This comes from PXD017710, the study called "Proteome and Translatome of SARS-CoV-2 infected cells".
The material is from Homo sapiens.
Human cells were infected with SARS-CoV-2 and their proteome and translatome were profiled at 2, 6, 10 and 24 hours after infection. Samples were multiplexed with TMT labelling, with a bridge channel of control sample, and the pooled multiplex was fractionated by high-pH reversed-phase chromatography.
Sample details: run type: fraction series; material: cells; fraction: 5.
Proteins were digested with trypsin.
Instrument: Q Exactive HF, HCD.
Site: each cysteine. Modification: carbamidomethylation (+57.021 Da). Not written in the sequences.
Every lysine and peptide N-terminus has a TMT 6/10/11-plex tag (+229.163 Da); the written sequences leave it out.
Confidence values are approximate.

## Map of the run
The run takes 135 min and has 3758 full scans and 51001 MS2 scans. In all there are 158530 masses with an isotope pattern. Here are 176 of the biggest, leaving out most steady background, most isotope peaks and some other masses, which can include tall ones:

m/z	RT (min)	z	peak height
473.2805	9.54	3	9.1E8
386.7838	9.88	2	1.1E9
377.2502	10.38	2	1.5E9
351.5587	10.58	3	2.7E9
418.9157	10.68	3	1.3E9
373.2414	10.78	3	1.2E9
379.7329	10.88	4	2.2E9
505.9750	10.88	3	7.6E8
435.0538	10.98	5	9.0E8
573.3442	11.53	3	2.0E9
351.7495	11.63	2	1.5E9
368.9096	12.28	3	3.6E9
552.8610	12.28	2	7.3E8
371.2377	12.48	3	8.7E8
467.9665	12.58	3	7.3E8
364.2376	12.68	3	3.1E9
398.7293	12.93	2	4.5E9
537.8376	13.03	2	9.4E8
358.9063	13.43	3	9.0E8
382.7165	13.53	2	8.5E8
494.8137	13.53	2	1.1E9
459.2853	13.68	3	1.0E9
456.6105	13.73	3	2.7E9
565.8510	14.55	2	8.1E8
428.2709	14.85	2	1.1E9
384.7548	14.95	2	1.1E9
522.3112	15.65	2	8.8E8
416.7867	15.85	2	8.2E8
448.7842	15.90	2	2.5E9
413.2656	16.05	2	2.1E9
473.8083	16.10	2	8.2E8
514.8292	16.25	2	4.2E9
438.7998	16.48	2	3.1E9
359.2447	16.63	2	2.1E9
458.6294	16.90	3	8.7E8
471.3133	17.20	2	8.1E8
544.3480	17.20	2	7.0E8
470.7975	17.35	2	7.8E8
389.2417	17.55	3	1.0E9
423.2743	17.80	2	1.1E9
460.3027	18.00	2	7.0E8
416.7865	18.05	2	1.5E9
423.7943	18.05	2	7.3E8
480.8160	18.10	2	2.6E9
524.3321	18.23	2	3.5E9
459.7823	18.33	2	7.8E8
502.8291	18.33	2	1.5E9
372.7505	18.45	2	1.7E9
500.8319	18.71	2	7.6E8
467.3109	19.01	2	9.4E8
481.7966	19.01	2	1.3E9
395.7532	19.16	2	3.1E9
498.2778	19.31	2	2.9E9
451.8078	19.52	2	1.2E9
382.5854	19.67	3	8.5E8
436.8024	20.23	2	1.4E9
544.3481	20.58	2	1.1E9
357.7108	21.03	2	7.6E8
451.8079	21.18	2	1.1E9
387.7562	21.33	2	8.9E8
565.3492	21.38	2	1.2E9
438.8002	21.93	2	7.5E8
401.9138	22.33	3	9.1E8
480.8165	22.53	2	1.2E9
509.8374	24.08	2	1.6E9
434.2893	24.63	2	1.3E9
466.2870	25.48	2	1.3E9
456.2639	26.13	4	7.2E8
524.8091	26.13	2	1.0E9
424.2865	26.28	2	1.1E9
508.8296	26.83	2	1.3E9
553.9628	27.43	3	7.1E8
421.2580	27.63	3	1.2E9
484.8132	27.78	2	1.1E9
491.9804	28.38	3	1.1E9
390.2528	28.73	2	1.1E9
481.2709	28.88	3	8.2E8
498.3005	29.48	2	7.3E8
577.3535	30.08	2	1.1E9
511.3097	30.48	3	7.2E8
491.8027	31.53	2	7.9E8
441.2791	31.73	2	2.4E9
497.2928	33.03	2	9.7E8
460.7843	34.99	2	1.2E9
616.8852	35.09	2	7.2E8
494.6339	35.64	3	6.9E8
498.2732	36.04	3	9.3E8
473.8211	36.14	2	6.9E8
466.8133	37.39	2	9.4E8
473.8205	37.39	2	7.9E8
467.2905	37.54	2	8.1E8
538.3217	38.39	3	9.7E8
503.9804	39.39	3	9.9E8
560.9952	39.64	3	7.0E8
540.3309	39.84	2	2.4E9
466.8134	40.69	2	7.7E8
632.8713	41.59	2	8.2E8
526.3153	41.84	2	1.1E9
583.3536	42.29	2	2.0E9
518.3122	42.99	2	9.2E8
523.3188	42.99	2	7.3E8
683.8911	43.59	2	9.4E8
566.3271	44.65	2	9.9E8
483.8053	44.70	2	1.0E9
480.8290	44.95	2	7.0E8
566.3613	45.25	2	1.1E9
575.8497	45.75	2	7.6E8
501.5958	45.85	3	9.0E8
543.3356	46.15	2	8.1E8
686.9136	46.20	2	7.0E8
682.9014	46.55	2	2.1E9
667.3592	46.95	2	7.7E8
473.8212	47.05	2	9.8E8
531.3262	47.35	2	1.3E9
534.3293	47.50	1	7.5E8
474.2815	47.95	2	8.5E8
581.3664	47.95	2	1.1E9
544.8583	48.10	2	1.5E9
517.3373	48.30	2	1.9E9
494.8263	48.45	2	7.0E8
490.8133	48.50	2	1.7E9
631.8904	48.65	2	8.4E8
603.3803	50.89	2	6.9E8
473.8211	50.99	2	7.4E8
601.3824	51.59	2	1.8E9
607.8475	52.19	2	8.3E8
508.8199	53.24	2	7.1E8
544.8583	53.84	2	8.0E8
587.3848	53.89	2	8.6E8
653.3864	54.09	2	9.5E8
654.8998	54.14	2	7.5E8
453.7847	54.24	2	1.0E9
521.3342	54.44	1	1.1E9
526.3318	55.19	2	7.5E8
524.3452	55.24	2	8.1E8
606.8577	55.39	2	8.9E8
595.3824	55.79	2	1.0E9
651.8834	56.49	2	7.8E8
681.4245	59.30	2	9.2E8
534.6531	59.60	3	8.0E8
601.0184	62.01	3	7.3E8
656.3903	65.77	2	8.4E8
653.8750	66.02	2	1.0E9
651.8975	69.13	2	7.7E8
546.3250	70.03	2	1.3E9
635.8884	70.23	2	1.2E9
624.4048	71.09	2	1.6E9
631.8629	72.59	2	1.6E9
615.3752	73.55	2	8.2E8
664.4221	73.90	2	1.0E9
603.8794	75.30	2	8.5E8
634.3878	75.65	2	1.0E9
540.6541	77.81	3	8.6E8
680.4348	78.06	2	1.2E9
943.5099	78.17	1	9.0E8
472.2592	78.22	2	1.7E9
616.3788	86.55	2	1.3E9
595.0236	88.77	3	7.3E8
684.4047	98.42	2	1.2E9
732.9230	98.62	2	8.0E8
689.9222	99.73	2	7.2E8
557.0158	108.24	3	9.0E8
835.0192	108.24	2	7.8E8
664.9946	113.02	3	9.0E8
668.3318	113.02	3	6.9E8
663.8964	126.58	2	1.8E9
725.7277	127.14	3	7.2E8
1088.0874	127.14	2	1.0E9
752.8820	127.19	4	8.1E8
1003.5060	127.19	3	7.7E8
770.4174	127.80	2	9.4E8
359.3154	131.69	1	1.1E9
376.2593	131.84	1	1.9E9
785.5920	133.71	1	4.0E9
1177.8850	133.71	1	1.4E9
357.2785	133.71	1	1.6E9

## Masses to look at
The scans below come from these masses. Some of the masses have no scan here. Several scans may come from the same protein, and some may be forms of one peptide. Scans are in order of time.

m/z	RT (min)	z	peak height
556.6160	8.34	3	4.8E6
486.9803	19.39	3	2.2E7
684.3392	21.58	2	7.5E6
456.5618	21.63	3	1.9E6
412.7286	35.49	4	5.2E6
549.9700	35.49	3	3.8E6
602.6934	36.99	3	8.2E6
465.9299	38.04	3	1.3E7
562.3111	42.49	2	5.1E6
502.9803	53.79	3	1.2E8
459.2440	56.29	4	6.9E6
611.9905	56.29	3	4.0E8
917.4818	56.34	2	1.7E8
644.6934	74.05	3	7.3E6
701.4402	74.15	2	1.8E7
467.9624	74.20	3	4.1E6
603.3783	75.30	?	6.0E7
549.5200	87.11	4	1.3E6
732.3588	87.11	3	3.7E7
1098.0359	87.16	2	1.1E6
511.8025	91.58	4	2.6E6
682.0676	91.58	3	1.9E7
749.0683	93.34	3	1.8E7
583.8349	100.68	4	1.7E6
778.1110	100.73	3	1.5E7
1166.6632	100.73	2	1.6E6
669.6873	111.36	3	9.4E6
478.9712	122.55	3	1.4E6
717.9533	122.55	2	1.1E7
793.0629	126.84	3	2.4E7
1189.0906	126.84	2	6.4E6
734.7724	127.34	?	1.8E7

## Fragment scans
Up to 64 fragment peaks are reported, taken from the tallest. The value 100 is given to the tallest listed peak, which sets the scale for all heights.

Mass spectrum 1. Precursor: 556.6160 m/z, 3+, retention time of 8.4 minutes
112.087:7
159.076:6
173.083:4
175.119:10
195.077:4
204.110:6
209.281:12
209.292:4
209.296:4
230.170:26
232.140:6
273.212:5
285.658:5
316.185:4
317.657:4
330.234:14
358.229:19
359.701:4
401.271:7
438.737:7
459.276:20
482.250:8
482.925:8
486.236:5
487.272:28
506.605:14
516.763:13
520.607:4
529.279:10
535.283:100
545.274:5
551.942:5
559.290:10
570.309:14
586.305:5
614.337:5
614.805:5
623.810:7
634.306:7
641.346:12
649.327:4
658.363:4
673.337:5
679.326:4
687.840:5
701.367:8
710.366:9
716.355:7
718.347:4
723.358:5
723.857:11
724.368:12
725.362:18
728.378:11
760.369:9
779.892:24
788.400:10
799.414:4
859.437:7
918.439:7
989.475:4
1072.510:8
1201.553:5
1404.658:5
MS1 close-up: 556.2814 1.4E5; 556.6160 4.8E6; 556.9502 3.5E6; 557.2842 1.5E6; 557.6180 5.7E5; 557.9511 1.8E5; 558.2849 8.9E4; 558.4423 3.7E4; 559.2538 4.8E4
Candidate: QEM(+15.99)ASASSSQR(+28.03)GR
Conf.: 85%
Interpreted peaks:
112.087 imm. R-NH3
175.119 y1+
230.170 tag ion
232.140 y2+
316.185 y5++
330.234 a1+
358.229 b1+
359.701 y6++
438.737 y8++
459.276 a2+
482.250 y9++
487.272 b2+
535.283 prec-CH4SO+++
570.309 b3-CH4SO+
614.337 y5-NH3+
634.306 b3+
641.346 b4-CH4SO+
701.367 y6-NH3+
728.378 b5-CH4SO+
788.400 y7-NH3+
799.414 b6-CH4SO+
859.437 y8-NH3+

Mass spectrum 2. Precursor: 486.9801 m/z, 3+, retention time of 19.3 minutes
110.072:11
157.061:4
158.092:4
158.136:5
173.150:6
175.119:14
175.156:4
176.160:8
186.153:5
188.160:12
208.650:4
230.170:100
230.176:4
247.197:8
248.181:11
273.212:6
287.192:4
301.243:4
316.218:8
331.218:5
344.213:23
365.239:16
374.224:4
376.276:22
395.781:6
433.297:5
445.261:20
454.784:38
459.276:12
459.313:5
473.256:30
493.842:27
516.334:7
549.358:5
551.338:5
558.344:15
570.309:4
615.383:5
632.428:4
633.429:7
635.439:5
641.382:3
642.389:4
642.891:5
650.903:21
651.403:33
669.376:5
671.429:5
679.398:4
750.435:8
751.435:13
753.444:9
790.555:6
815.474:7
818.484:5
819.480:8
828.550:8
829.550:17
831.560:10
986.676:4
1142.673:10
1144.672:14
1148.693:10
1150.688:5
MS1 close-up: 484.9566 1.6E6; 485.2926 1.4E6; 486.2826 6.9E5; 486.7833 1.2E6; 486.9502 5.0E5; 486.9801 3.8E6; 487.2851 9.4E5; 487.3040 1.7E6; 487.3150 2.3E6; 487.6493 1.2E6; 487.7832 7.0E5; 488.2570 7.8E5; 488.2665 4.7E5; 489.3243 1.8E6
Candidate: NEPVGKK
Conf.: 95%
Interpreted peaks:
230.170 tag ion
316.218 a1+
344.213 b1+
376.276 y1+
395.781 y3++
445.261 a2+
473.256 b2+
493.842 y5++
549.358 y6-H2O++
570.309 b3+
641.382 a4+
669.376 b4+
790.555 y3+
986.676 y5+

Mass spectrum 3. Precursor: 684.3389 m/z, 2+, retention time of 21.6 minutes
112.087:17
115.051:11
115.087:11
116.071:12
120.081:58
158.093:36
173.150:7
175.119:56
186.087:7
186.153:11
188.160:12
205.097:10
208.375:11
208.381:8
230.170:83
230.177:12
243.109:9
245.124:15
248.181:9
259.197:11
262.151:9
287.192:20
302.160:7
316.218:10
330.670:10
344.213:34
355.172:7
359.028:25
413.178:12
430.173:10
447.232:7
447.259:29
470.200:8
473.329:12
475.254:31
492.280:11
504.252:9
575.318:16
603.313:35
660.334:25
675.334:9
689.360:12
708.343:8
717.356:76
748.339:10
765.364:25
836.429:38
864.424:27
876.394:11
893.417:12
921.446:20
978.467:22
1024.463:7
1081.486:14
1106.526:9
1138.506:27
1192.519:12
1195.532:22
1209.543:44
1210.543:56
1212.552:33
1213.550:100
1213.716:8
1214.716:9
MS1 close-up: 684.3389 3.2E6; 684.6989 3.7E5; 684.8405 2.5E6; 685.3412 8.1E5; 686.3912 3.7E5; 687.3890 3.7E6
Candidate: GGMQGGFGGQSR
Conf.: 99%
Interpreted peaks:
112.087 imm. R-NH3
115.051 GG internal
120.081 imm. F
158.093 y1-NH3+
175.119 y1+
186.087 QG internal
205.097 GF internal
230.170 tag ion
243.109 QGG internal
245.124 y2-NH3+
259.197 a1+
262.151 y2+
287.192 b1+
316.218 a2+
344.213 b2+
447.232 y4+
447.259 a3+
475.254 b3+
504.252 y5+
575.318 a4+
603.313 b4+
660.334 b5+
675.334 prec-H2O++
689.360 a6+
708.343 y7+
717.356 b6+
748.339 y8-NH3+
765.364 y8+
836.429 a7+
864.424 b7+
876.394 y9-NH3+
893.417 y9+
921.446 b8+
978.467 b9+
1024.463 y10+
1081.486 y11+
1106.526 b10+

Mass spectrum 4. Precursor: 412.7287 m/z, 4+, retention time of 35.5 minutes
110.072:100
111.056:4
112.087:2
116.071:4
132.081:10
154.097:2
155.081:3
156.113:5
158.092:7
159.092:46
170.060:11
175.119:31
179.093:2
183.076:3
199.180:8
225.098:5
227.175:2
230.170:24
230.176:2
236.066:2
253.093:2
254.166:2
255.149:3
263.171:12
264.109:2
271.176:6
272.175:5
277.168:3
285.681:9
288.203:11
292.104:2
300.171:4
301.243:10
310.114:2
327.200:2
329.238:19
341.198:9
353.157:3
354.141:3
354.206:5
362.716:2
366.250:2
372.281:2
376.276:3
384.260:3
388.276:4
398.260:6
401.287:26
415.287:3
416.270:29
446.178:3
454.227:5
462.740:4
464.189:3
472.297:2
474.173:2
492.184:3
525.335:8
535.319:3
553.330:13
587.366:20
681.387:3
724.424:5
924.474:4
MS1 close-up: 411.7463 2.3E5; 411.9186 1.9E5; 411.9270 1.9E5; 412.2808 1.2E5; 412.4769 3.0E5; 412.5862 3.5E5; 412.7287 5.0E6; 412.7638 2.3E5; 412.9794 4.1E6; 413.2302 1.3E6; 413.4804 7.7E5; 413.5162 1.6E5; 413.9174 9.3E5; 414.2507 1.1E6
Candidate: VSHQAGDHWLIR
Conf.: 99%
Interpreted peaks:
110.072 imm. H
112.087 imm. R-NH3
158.092 y1-NH3+
159.092 imm. W
175.119 y1+
199.180 LI-CO internal
225.098 SH internal
227.175 LI internal
230.170 tag ion
253.093 DH internal
271.176 y2-NH3+
272.175 WL-CO internal
277.168 b3++
288.203 y2+
300.171 WL internal
301.243 a1+
310.114 GDH internal
329.238 b1+
341.198 b4++
353.157 SHQ internal
354.206 y5-NH3++
362.716 y5++
384.260 y3-NH3+
388.276 a2+
398.260 b2-H2O+
401.287 y3+
416.270 b2+
454.227 b7-NH3++
462.740 b7++
525.335 a3+
535.319 b3-H2O+
553.330 b3+
587.366 y4+
681.387 b4+
724.424 y5+
924.474 b7+

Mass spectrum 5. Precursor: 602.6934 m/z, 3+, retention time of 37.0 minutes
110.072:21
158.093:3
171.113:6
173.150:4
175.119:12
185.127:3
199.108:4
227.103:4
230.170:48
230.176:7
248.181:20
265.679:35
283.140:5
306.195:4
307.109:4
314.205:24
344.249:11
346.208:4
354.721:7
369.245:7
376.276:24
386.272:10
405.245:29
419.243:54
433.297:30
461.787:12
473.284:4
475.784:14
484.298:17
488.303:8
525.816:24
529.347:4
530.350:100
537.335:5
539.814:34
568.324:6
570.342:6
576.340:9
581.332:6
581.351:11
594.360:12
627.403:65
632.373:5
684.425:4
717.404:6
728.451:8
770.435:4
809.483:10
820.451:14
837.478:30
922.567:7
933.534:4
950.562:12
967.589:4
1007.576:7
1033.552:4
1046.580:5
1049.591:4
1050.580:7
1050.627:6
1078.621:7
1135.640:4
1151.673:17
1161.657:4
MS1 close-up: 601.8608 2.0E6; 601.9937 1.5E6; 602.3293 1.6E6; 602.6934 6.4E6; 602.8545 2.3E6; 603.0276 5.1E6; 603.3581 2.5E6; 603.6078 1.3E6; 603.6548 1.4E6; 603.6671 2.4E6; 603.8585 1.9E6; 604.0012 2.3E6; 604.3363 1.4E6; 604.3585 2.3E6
Candidate: RPAGPELQTPPGK
Conf.: 99%
Interpreted peaks:
171.113 TP-CO internal
199.108 TP internal
227.103 PE internal
230.170 tag ion
265.679 y3++
306.195 b4++
314.205 y4++
346.208 b5-NH3++
354.721 b5++
376.276 y1+
386.272 b1+
419.243 b6++
433.297 y2+
475.784 b7++
530.350 y3+
537.335 b3-NH3+
539.814 b8++
581.332 b9-H2O++
594.360 b4-NH3+
627.403 y4+
728.451 y5+
809.483 a6+
820.451 b6-NH3+
837.478 b6+
922.567 a7+
933.534 b7-NH3+
950.562 b7+
1050.627 a8+
1078.621 b8+
1161.657 b9-H2O+

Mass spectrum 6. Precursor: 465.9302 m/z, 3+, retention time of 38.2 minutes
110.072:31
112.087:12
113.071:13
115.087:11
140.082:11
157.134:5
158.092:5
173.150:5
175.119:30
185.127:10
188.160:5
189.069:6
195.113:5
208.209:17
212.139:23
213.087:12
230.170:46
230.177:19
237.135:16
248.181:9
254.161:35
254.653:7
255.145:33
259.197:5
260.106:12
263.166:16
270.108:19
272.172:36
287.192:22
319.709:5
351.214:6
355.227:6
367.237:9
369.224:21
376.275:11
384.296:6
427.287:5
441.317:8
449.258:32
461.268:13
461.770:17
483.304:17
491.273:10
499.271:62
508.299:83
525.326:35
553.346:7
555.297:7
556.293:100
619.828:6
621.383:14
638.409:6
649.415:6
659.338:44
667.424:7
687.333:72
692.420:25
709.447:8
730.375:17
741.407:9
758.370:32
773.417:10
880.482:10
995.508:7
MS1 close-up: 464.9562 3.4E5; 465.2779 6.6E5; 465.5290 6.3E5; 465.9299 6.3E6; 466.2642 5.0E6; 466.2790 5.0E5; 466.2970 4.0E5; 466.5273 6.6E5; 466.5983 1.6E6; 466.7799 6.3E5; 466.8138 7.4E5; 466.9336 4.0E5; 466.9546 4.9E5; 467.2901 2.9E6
Candidate: GPDGMALPRPR
Conf.: 99%
Interpreted peaks:
112.087 imm. R-NH3
157.134 AL-CO internal
158.092 y1-NH3+
175.119 y1+
185.127 AL internal
189.069 GM internal
213.087 PD internal
230.170 tag ion
254.161 y2-H2O+
254.653 y4-NH3++
255.145 y2-NH3+
259.197 a1+
260.106 GMA internal
263.166 y4++
270.108 PDG internal
272.172 y2+
287.192 b1+
319.709 y5++
351.214 PRP internal
355.227 y6++
449.258 y8++
499.271 b3+
508.299 y4-NH3+
525.326 y4+
555.297 y10++
556.293 b4+
621.383 y5-NH3+
638.409 y5+
659.338 a5+
687.333 b5+
692.420 y6-NH3+
709.447 y6+
730.375 a6+
758.370 b6+
880.482 y8-NH3+
995.508 y9-NH3+

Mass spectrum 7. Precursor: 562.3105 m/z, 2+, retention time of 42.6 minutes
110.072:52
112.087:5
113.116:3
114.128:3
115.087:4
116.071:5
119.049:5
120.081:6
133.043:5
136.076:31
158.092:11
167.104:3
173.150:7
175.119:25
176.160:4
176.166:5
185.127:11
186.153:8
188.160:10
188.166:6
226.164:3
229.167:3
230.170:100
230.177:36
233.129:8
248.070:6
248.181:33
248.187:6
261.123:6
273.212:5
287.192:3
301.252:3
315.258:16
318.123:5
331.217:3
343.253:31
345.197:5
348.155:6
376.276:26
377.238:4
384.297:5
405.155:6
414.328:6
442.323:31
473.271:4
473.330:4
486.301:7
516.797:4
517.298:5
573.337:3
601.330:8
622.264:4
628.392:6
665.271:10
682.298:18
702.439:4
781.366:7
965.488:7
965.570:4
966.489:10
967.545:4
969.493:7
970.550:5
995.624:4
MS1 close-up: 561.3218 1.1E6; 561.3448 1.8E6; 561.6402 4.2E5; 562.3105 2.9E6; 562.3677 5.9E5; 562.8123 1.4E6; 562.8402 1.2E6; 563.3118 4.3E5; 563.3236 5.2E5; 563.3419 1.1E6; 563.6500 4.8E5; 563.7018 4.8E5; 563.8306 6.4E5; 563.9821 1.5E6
Candidate: LVPYSCR
Conf.: 95%
Interpreted peaks:
112.087 imm. R-NH3
133.043 imm. C(cam)
136.076 imm. Y
158.092 y1-NH3+
175.119 y1+
230.170 tag ion
315.258 a1+
318.123 y2-NH3+
343.253 b1+
348.155 PYS internal
405.155 y3-NH3+
414.328 a2+
442.323 b2+
665.271 y5-NH3+
682.298 y5+
702.439 b4+
781.366 y6+

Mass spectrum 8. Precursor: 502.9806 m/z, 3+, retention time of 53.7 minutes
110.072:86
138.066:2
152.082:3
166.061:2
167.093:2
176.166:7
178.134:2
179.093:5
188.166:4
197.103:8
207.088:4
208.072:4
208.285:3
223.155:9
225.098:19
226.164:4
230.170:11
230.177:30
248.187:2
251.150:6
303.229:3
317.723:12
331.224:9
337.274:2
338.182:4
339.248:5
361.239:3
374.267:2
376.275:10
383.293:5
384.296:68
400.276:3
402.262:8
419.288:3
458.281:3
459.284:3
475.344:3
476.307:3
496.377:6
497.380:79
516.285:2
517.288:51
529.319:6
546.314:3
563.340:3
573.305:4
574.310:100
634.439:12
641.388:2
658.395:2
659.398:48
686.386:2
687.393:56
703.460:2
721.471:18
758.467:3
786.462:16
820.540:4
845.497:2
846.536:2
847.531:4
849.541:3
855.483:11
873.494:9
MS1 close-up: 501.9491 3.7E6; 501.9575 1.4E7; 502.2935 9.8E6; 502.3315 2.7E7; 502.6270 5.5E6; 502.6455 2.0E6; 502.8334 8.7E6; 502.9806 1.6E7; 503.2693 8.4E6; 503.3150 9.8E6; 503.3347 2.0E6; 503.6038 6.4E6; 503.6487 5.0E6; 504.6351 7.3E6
Candidate: unassigned

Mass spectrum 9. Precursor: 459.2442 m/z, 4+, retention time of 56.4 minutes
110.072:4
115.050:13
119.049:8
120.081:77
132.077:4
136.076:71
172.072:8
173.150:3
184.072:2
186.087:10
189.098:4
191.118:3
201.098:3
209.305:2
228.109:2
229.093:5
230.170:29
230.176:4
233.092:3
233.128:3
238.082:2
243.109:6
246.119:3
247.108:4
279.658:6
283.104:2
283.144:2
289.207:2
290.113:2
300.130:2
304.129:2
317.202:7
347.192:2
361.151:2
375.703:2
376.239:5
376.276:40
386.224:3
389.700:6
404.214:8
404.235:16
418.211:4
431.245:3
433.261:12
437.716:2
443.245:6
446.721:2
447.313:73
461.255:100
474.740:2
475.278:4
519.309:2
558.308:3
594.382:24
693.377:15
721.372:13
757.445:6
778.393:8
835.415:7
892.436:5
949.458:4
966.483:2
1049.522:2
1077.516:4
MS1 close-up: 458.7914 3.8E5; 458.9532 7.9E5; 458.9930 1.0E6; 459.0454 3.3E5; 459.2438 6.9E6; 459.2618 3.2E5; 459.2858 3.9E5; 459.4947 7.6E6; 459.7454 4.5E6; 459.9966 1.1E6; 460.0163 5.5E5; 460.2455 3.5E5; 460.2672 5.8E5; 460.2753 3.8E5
Candidate: SSGPYGGGGQYFAK
Conf.: 99%
Interpreted peaks:
115.050 GG internal
120.081 imm. F
136.076 imm. Y
172.072 GGG internal
186.087 GQ internal
229.093 GGGG internal
230.170 tag ion
243.109 GGQ internal
289.207 a1+
300.130 GGGQ internal
317.202 b1+
376.239 a2+
376.276 y1+
386.224 b2-H2O+
404.235 b2+
433.261 a3+
443.245 b3-H2O+
447.313 y2+
461.255 b3+
558.308 b4+
594.382 y3+
693.377 a5+
721.372 b5+
757.445 y4+
778.393 b6+
835.415 b7+
892.436 b8+
949.458 b9+
1049.522 a10+
1077.516 b10+

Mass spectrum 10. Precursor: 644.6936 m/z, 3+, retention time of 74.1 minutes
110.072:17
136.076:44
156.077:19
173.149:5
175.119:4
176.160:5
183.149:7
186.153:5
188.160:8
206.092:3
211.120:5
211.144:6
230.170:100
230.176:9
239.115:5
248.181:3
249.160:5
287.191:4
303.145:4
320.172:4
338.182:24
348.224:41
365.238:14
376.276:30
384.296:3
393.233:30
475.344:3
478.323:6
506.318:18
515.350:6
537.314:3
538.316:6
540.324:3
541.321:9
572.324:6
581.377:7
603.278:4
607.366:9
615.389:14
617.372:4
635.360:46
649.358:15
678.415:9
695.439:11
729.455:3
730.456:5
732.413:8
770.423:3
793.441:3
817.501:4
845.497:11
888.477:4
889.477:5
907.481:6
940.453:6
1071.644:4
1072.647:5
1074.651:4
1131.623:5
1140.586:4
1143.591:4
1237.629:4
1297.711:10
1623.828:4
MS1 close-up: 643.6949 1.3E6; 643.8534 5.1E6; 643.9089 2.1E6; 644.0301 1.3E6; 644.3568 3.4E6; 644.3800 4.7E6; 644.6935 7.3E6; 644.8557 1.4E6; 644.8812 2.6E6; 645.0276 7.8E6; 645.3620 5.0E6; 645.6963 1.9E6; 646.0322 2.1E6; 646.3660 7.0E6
Candidate: YLEPLYNDYRK
Conf.: 99%
Interpreted peaks:
136.076 imm. Y
183.149 PL-CO internal
211.144 PL internal
230.170 tag ion
320.172 YR internal
348.224 y3++
365.238 a1+
376.276 y1+
393.233 b1+
478.323 a2+
506.318 b2+
515.350 y2-NH3+
603.278 PLYND internal
607.366 a3+
635.360 b3+
649.358 y8++
678.415 y3-NH3+
695.439 y3+
732.413 b4+
770.423 y10++
793.441 y4-NH3+
817.501 a5+
845.497 b5+
907.481 y5-NH3+
1237.629 b8+
1297.711 y8+

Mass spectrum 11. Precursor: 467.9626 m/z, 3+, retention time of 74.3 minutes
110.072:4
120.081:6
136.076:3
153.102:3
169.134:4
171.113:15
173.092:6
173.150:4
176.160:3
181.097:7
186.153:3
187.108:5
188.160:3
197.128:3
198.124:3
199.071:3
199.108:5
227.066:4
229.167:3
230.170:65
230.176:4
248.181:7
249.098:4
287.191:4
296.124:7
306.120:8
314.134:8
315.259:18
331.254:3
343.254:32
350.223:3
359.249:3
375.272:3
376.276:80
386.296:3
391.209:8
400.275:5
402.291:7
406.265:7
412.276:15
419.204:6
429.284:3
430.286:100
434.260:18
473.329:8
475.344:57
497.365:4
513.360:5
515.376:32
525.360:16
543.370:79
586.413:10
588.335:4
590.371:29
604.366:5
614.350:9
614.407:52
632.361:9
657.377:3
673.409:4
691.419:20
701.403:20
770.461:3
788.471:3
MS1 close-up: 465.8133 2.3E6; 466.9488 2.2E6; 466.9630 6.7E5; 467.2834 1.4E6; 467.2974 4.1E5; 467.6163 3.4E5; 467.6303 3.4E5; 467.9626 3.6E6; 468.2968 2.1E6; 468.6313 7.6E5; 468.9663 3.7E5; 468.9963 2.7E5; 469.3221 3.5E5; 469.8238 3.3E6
Candidate: ISLAPTDVK
Conf.: 99%
Interpreted peaks:
171.113 PT-CO internal
181.097 PT-H2O internal
199.108 PT internal
230.170 tag ion
296.124 PTD-H2O internal
314.134 PTD internal
315.259 a1+
343.254 b1+
359.249 y1-NH3+
376.276 y1+
402.291 a2+
412.276 b2-H2O+
430.286 b2+
475.344 y2+
515.376 a3+
525.360 b3-H2O+
543.370 b3+
586.413 a4+
590.371 y3+
614.407 b4+
673.409 y4-H2O+
691.419 y4+
770.461 y5-H2O+
788.471 y5+

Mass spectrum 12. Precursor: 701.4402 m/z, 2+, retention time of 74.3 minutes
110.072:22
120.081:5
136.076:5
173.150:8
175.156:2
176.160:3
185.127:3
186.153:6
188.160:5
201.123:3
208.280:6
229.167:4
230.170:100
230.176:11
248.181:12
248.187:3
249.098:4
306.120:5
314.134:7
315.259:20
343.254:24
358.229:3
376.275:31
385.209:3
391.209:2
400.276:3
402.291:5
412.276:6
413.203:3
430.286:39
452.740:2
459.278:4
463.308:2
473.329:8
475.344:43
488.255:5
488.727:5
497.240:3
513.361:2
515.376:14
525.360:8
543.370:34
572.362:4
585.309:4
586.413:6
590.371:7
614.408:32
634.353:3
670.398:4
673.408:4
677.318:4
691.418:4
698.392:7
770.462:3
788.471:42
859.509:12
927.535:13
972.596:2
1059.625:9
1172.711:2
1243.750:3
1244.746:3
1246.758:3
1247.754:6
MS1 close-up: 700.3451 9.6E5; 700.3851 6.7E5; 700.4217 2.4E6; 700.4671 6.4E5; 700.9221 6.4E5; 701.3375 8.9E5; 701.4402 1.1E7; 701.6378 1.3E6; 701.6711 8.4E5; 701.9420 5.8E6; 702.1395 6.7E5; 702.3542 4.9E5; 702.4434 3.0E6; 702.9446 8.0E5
Same neutral mass as scan 11, at another charge and at about the same time. Recurring here: scan 11's b2+, b3+, b4+, y1+, y2+, y3+, y4+ and y5+.
Candidate: ISLAPTDVK
Conf.: 99%
Interpreted peaks:
185.127 LA internal
201.123 SL internal
230.170 tag ion
314.134 PTD internal
315.259 a1+
343.254 b1+
376.275 y1+
402.291 a2+
412.276 b2-H2O+
413.203 PTDV internal
430.286 b2+
475.344 y2+
515.376 a3+
525.360 b3-H2O+
543.370 b3+
572.362 y3-H2O+
586.413 a4+
590.371 y3+
614.408 b4+
673.408 y4-H2O+
691.418 y4+
770.462 y5-H2O+
788.471 y5+
859.509 y6+
927.535 b7+
972.596 y7+
1059.625 y8+

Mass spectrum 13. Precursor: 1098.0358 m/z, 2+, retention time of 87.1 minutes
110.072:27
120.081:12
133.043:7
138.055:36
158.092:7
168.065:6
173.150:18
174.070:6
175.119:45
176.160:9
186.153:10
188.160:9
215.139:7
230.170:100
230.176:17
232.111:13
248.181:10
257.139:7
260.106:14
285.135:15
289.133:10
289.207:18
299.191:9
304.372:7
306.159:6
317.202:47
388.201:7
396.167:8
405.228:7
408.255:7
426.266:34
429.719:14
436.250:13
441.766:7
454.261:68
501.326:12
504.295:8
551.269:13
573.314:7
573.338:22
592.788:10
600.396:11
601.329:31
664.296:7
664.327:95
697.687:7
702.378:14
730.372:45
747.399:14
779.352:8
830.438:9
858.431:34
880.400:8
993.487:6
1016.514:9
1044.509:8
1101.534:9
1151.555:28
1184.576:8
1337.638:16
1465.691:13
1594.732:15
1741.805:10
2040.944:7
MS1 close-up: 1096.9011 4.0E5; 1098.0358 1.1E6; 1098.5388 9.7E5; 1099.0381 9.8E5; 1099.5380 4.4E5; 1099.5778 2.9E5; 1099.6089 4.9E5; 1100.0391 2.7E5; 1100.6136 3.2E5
Candidate: SHFEQWGTLTDCVVMR
Conf.: 99%
Interpreted peaks:
110.072 imm. H
120.081 imm. F
133.043 imm. C(cam)
158.092 y1-NH3+
175.119 y1+
215.139 TL internal
230.170 tag ion
232.111 CV-CO internal
257.139 HF-CO internal
260.106 CV internal
285.135 HF internal
289.133 y2-NH3+
289.207 a1+
306.159 y2+
317.202 b1+
388.201 y3-NH3+
405.228 y3+
426.266 a2+
436.250 b2-H2O+
454.261 b2+
504.295 y4+
573.338 a3+
592.788 b8-H2O++
601.329 b3+
664.327 y5+
702.378 a4+
730.372 b4+
779.352 y6+
830.438 a5+
858.431 b5+
880.400 y7+
993.487 y8+
1016.514 a6+
1044.509 b6+
1101.534 b7+
1151.555 y10+
1184.576 b8-H2O+
1337.638 y11+
1465.691 y12+
1594.732 y13+
1741.805 y14+

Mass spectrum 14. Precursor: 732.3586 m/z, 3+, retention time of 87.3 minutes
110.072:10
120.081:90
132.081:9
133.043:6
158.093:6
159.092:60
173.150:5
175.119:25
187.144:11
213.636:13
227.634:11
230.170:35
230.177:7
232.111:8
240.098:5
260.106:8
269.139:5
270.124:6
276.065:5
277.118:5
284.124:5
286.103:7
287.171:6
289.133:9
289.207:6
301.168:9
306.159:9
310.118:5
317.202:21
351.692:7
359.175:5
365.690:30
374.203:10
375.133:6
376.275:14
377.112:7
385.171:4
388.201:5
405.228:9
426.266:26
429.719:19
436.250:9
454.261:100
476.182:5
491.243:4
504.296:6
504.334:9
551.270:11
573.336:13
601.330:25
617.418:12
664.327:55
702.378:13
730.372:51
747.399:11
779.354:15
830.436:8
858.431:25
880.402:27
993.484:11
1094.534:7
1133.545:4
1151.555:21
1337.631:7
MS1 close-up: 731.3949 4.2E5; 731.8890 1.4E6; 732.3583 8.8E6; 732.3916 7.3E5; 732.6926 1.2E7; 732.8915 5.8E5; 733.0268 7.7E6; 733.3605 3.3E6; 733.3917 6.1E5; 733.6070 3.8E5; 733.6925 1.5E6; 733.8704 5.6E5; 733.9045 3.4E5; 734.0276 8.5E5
Same neutral mass as scan 13, in a different charge state and at about the same time. Recurring here: that scan's y3+, y4+, y5+, y6+, y7+, y8+, y10+ and y11+.
Candidate: SHFEQWGTLTDCVVMR
Conf.: 99%
Interpreted peaks:
110.072 imm. H
120.081 imm. F
133.043 imm. C(cam)
158.093 y1-NH3+
159.092 imm. W
175.119 y1+
227.634 b2++
230.170 tag ion
232.111 CV-CO internal
260.106 CV internal
276.065 DC internal
277.118 FE internal
289.133 y2-NH3+
289.207 a1+
301.168 b3++
306.159 y2+
317.202 b1+
359.175 CVV internal
365.690 b4++
375.133 DCV internal
377.112 TDC internal
388.201 y3-NH3+
405.228 y3+
426.266 a2+
429.719 b5++
436.250 b2-H2O+
454.261 b2+
476.182 TDCV internal
504.296 y4+
551.270 b7++
573.336 a3+
601.330 b3+
664.327 y5+
702.378 a4+
730.372 b4+
779.354 y6+
830.436 a5+
858.431 b5+
880.402 y7+
993.484 y8+
1094.534 y9+
1133.545 y10-H2O+
1151.555 y10+
1337.631 y11+

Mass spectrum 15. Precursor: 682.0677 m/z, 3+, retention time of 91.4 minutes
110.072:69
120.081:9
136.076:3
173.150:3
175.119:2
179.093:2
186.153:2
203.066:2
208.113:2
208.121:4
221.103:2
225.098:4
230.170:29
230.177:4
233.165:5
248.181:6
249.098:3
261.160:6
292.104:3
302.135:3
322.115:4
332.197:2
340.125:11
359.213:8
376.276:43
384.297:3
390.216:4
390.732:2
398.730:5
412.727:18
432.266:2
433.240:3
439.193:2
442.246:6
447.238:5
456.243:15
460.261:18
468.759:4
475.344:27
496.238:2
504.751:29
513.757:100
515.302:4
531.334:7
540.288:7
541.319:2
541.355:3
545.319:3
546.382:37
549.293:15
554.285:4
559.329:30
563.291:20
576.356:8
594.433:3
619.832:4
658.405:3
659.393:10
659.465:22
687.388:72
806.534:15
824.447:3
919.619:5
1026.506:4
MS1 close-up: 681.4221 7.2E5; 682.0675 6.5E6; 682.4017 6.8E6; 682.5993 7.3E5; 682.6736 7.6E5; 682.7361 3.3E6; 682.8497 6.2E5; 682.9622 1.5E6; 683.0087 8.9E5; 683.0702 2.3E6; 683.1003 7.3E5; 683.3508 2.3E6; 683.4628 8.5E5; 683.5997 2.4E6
Candidate: ETVQHSDVLFLAVK
Conf.: 99%
Interpreted peaks:
110.072 imm. H
120.081 imm. F
203.066 SD internal
225.098 HS internal
230.170 tag ion
233.165 LF-CO internal
261.160 LF internal
302.135 SDV internal
322.115 HSD-H2O internal
332.197 FLA internal
340.125 HSD internal
359.213 b1+
376.276 y1+
412.727 b5++
432.266 a2+
439.193 HSDV internal
442.246 b2-H2O+
447.238 b6-H2O++
456.243 b6++
460.261 b2+
475.344 y2+
504.751 b7-H2O++
513.757 b7++
531.334 a3+
541.319 b3-H2O+
546.382 y3+
554.285 b8-H2O++
559.329 b3+
563.291 b8++
619.832 b9++
659.393 a4+
659.465 y4+
687.388 b4+
806.534 y5+
824.447 b5+
919.619 y6+
1026.506 b7+

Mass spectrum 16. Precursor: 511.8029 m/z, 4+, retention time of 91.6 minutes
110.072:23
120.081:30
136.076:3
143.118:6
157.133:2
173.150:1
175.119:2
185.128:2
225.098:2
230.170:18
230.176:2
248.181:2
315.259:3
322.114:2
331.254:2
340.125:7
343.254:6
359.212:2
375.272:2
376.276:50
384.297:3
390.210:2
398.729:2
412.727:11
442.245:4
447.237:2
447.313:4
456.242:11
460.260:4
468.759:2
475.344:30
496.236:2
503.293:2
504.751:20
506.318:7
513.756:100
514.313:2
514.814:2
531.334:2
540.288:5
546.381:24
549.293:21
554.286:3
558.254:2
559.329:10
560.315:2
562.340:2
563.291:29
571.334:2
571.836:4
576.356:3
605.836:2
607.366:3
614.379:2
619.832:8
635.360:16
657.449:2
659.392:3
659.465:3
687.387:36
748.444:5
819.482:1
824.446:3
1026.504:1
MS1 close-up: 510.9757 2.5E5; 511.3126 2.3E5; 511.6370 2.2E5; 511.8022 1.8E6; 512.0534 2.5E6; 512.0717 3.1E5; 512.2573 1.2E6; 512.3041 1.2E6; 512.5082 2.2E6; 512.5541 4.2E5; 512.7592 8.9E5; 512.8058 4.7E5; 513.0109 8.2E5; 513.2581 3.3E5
Same neutral mass as scan 15, at another charge and at about the same time. Recurring here: scan 15's b7+, b7++, b8++, b9++, y1+, y2+, y3+ and y4+.
Candidate: ETVQHSDVLFLAVK
Conf.: 99%
Interpreted peaks:
110.072 imm. H
120.081 imm. F
157.133 LA-CO internal
185.128 LA internal
225.098 HS internal
230.170 tag ion
322.114 HSD-H2O internal
340.125 HSD internal
359.212 b1+
376.276 y1+
412.727 b5++
442.245 b2-H2O+
447.237 b6-H2O++
456.242 b6++
460.260 b2+
475.344 y2+
504.751 b7-H2O++
513.756 b7++
531.334 a3+
546.381 y3+
554.286 b8-H2O++
559.329 b3+
563.291 b8++
619.832 b9++
659.392 a4+
659.465 y4+
687.387 b4+
824.446 b5+
1026.504 b7+

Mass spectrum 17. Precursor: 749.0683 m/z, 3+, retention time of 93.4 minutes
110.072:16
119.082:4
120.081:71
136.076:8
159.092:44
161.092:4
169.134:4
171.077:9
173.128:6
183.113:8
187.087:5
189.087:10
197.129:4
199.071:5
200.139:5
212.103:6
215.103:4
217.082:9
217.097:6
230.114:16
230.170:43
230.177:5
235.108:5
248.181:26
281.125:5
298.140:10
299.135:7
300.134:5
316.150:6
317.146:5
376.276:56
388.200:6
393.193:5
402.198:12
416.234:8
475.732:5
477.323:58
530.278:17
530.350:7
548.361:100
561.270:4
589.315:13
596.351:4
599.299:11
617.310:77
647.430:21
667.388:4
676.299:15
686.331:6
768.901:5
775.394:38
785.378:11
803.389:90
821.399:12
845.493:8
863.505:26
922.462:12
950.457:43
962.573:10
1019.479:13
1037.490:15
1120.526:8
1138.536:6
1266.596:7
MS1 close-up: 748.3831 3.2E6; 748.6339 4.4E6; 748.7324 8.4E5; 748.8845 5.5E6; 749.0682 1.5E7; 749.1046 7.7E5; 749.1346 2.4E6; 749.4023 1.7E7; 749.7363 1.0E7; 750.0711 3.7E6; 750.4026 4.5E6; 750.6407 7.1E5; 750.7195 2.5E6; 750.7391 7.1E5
Candidate: no peptide assigned

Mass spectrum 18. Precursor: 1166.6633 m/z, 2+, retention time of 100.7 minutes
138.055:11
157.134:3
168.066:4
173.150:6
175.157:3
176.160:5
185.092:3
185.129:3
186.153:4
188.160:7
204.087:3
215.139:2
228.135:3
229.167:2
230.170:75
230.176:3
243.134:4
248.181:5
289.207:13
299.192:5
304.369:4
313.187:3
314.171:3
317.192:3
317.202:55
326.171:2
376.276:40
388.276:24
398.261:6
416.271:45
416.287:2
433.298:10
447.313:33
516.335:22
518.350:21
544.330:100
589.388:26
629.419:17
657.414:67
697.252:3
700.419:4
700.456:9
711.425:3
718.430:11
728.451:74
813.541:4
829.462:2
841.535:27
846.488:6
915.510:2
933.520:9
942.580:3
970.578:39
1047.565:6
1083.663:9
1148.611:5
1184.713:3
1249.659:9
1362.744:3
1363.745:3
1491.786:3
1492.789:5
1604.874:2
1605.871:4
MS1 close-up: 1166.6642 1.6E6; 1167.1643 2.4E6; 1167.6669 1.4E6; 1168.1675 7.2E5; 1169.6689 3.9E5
Candidate: SVQLAIEITTNSQEAAAK
Conf.: 99%
Interpreted peaks:
157.134 LA-CO internal
185.129 LA internal
215.139 IT internal
228.135 VQ internal
230.170 tag ion
243.134 IE internal
289.207 a1+
313.187 QLA internal
314.171 AIE internal
317.202 b1+
376.276 y1+
388.276 a2+
398.261 b2-H2O+
416.271 b2+
447.313 y2+
516.335 a3+
518.350 y3+
544.330 b3+
589.388 y4+
629.419 a4+
657.414 b4+
700.419 y5-H2O+
700.456 a5+
711.425 b5-NH3+
718.430 y5+
728.451 b5+
813.541 a6+
829.462 y6-NH3+
841.535 b6+
846.488 y6+
915.510 y7-H2O+
933.520 y7+
942.580 a7+
970.578 b7+
1047.565 y8+
1083.663 b8+
1148.611 y9+
1184.713 b9+
1249.659 y10+
1362.744 y11+
1363.745 y11+ 13C
1491.786 y12+
1492.789 y12+ 13C
1604.874 y13+
1605.871 y13+ 13C

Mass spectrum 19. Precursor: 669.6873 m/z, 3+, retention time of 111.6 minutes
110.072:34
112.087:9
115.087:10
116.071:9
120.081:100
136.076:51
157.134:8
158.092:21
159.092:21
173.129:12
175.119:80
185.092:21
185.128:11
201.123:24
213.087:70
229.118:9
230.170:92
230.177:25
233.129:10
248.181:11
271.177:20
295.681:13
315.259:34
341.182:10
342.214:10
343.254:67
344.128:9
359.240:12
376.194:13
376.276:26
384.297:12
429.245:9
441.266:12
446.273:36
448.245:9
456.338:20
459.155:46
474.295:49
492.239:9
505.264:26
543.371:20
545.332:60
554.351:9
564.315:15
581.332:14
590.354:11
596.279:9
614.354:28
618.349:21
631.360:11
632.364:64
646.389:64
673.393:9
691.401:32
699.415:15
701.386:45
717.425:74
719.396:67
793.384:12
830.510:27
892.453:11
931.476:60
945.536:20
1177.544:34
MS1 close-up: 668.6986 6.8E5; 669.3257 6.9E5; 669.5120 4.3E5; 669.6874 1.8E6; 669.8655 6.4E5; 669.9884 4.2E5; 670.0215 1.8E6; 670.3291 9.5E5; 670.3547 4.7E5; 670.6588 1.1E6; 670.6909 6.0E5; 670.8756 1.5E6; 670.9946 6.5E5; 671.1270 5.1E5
Candidate: IMASSPDMDLATVSALR
Conf.: 99%
Interpreted peaks:
112.087 imm. R-NH3
157.134 LA-CO internal
158.092 y1-NH3+
173.129 TV-CO internal
175.119 y1+
185.092 SP internal
185.128 LA internal
201.123 TV internal
213.087 PD internal
229.118 DL internal
230.170 tag ion
271.177 y2-NH3+
315.259 a1+
342.214 y3-NH3+
343.254 b1+
344.128 PDM internal
359.240 y3+
429.245 y4-NH3+
446.273 y4+
459.155 PDMD internal
474.295 b2+
545.332 b3+
614.354 b4-H2O+
632.364 b4+
646.389 y6+
691.401 a5+
699.415 y7-H2O+
701.386 b5-H2O+
717.425 y7+
719.396 b5+
830.510 y8+
931.476 b7+
945.536 y9+
1177.544 b9+

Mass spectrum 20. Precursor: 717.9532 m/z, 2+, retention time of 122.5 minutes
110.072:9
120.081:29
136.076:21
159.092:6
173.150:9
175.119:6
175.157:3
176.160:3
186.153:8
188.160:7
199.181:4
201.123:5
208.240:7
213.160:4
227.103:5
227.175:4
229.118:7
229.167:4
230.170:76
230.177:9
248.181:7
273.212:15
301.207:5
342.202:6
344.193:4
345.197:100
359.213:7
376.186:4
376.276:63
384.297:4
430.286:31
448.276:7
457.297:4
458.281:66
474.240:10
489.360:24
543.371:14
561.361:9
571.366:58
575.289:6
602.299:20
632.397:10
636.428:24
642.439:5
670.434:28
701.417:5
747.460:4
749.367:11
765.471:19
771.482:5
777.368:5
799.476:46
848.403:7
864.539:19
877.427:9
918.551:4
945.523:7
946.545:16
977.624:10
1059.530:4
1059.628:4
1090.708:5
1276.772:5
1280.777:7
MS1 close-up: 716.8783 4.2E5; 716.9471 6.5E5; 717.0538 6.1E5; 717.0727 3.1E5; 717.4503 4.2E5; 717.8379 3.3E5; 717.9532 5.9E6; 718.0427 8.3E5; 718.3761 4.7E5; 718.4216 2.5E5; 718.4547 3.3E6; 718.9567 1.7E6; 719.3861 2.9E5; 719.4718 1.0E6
Candidate: DIIVEFIK
Conf.: 99%
Interpreted peaks:
120.081 imm. F
199.181 II-CO internal
201.123 VE-CO internal
213.160 IV internal
227.175 II internal
229.118 VE internal
230.170 tag ion
342.202 IVE internal
345.197 b1+
376.186 VEF internal
376.276 y1+
430.286 a2+
458.281 b2+
489.360 y2+
543.371 a3+
571.366 b3+
636.428 y3+
642.439 a4+
670.434 b4+
747.460 y4-H2O+
765.471 y4+
771.482 a5+
799.476 b5+
864.539 y5+
918.551 a6+
946.545 b6+
977.624 y6+
1059.628 b7+
1090.708 y7+
Further peaks fit a co-eluting peptide: EDQFQLSLLAAMGNTQR, charge 3, m/z 717.71; its peaks: y1+ 175.119, b2+ 474.240, y5+ 575.289, b3+ 602.299, b4+ 749.367, y7+ 777.368, y8+ 848.403, b5+ 877.427

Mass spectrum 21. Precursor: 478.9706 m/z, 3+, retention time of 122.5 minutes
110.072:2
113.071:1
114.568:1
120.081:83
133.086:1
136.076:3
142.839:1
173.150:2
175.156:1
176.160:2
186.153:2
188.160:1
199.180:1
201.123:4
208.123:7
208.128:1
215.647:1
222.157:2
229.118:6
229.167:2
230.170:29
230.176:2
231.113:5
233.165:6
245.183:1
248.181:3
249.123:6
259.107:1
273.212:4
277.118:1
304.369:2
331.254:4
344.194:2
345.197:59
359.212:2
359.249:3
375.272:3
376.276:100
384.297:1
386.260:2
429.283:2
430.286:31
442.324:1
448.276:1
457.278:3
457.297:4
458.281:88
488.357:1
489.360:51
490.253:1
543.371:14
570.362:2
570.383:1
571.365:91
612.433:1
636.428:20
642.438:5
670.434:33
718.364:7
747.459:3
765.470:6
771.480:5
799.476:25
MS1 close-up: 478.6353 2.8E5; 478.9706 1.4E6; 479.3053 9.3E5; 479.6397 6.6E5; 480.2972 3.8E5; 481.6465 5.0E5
Same neutral mass as scan 20, in a different charge state and at about the same time. Shared peaks include scan 20's b2+, b3+, b4+, b5+, y1+, y2+, y3+ and y4+.
Candidate: DIIVEFIK
Conf.: 99%
Interpreted peaks:
120.081 imm. F
201.123 VE-CO internal
229.118 VE internal
230.170 tag ion
245.183 y2++
249.123 EF-CO internal
259.107 EF-H2O internal
277.118 EF internal
345.197 b1+
359.249 y1-NH3+
376.276 y1+
430.286 a2+
458.281 b2+
489.360 y2+
543.371 a3+
571.365 b3+
636.428 y3+
642.438 a4+
670.434 b4+
747.459 y4-H2O+
765.470 y4+
771.480 a5+
799.476 b5+

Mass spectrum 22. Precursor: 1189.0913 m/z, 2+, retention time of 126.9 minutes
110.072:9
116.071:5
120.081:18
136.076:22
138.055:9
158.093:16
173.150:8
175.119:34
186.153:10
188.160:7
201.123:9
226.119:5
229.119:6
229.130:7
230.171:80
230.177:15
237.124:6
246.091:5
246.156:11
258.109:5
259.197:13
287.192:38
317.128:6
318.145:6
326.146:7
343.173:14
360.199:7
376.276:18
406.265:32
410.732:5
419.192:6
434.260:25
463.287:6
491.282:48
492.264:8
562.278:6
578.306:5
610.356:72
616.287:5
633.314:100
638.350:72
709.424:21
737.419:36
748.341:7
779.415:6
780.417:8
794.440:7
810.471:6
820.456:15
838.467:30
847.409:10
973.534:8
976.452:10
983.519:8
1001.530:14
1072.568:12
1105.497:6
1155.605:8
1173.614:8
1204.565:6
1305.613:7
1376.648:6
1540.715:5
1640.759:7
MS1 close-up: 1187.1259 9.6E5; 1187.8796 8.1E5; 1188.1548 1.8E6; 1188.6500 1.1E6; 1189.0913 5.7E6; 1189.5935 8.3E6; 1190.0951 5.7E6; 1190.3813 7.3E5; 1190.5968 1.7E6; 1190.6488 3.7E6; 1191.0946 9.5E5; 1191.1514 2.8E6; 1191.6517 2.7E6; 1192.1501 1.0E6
Candidate: GFGFVTYATVEEVDAAMNAR
Conf.: 99%
Interpreted peaks:
120.081 imm. F
136.076 imm. Y
158.093 y1-NH3+
175.119 y1+
201.123 VT internal
229.119 VE internal
229.130 y2-NH3+
230.171 tag ion
246.091 MN internal
246.156 y2+
258.109 DAA internal
259.197 a1+
287.192 b1+
317.128 AMN internal
343.173 y3-NH3+
360.199 y3+
406.265 a2+
434.260 b2+
463.287 a3+
491.282 b3+
562.278 y5+
610.356 a4+
616.287 y6-NH3+
633.314 y6+
638.350 b4+
709.424 a5+
737.419 b5+
748.341 y7+
810.471 a6+
820.456 b6-H2O+
838.467 b6+
847.409 y8+
973.534 a7+
976.452 y9+
983.519 b7-H2O+
1001.530 b7+
1072.568 b8+
1105.497 y10+
1155.605 b9-H2O+
1173.614 b9+
1204.565 y11+
1305.613 y12+
1376.648 y13+
1640.759 y15+

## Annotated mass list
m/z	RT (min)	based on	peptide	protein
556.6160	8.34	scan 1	QEM(+15.99)ASASSSQR(+28.03)GR	HNRNPA1 (or a close relative)
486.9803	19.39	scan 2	NEPVGKK	SAFB
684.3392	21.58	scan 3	GGMQGGFGGQSR	SAFB
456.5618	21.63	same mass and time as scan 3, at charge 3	GGMQGGFGGQSR	SAFB
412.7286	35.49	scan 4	VSHQAGDHWLIR	MVP
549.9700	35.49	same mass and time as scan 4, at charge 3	VSHQAGDHWLIR	MVP
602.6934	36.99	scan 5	RPAGPELQTPPGK	LEMD3
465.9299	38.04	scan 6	GPDGMALPRPR	MVP
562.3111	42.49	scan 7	LVPYSCR	LEMD3
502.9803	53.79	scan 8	not assigned	-
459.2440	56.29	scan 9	SSGPYGGGGQYFAK	HNRNPA1 (or a close relative)
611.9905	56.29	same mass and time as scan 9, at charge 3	SSGPYGGGGQYFAK	HNRNPA1 (or a close relative)
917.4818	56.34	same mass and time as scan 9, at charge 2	SSGPYGGGGQYFAK	HNRNPA1 (or a close relative)
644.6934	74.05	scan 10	YLEPLYNDYRK	PRPF38A
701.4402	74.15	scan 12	ISLAPTDVK	ATXN2L
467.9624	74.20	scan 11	ISLAPTDVK	ATXN2L
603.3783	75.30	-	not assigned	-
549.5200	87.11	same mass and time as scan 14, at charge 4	SHFEQWGTLTDCVVMR	HNRNPA1 (or a close relative)
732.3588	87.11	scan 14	SHFEQWGTLTDCVVMR	HNRNPA1 (or a close relative)
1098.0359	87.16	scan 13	SHFEQWGTLTDCVVMR	HNRNPA1 (or a close relative)
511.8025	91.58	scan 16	ETVQHSDVLFLAVK	PYCR1
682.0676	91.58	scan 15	ETVQHSDVLFLAVK	PYCR1
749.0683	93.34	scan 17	not assigned	-
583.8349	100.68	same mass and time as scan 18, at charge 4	SVQLAIEITTNSQEAAAK	MVP
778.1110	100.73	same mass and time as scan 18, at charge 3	SVQLAIEITTNSQEAAAK	MVP
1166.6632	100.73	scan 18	SVQLAIEITTNSQEAAAK	MVP
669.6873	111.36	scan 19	IMASSPDMDLATVSALR	PYCR1
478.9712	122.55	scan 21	DIIVEFIK	PRPF38A
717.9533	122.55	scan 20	DIIVEFIK	PRPF38A
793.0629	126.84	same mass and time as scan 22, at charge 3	GFGFVTYATVEEVDAAMNAR	HNRNPA1 (or a close relative)
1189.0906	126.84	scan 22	GFGFVTYATVEEVDAAMNAR	HNRNPA1 (or a close relative)
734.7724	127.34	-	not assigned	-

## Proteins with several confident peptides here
- Scans 1, 9, 13, 14 and 22: 4 peptides of Heterogeneous nuclear ribonucleoprotein A1 (HNRNPA1, P09651). These scans cover residues 32-47, 56-75, 184-196 and 337-350 of its 372 residues. Each could also come from a close relative.
- Scans 2 and 3: 2 peptides of Scaffold attachment factor B1 (SAFB, Q15424). These scans cover residues 484-490 and 891-902 of its 915 residues.
- Scans 4, 6 and 18: 3 peptides of Major vault protein (MVP, Q14764). These scans cover residues 349-360, 613-623 and 657-674 of its 893 residues.
- Scans 5 and 7: 2 peptides of Inner nuclear membrane protein Man1 (LEMD3, Q9Y2U8). These scans cover residues 201-213 and 249-255 of its 911 residues.
- Scans 10, 20 and 21: 2 peptides of Pre-mRNA-splicing factor 38A (PRPF38A, Q8NAV1). These scans cover residues 85-92 and 119-129 of its 312 residues.
- Scans 15, 16 and 19: 2 peptides of Pyrroline-5-carboxylate reductase 1, mitochondrial (PYCR1, P32322). These scans cover residues 30-46 and 58-71 of its 319 residues.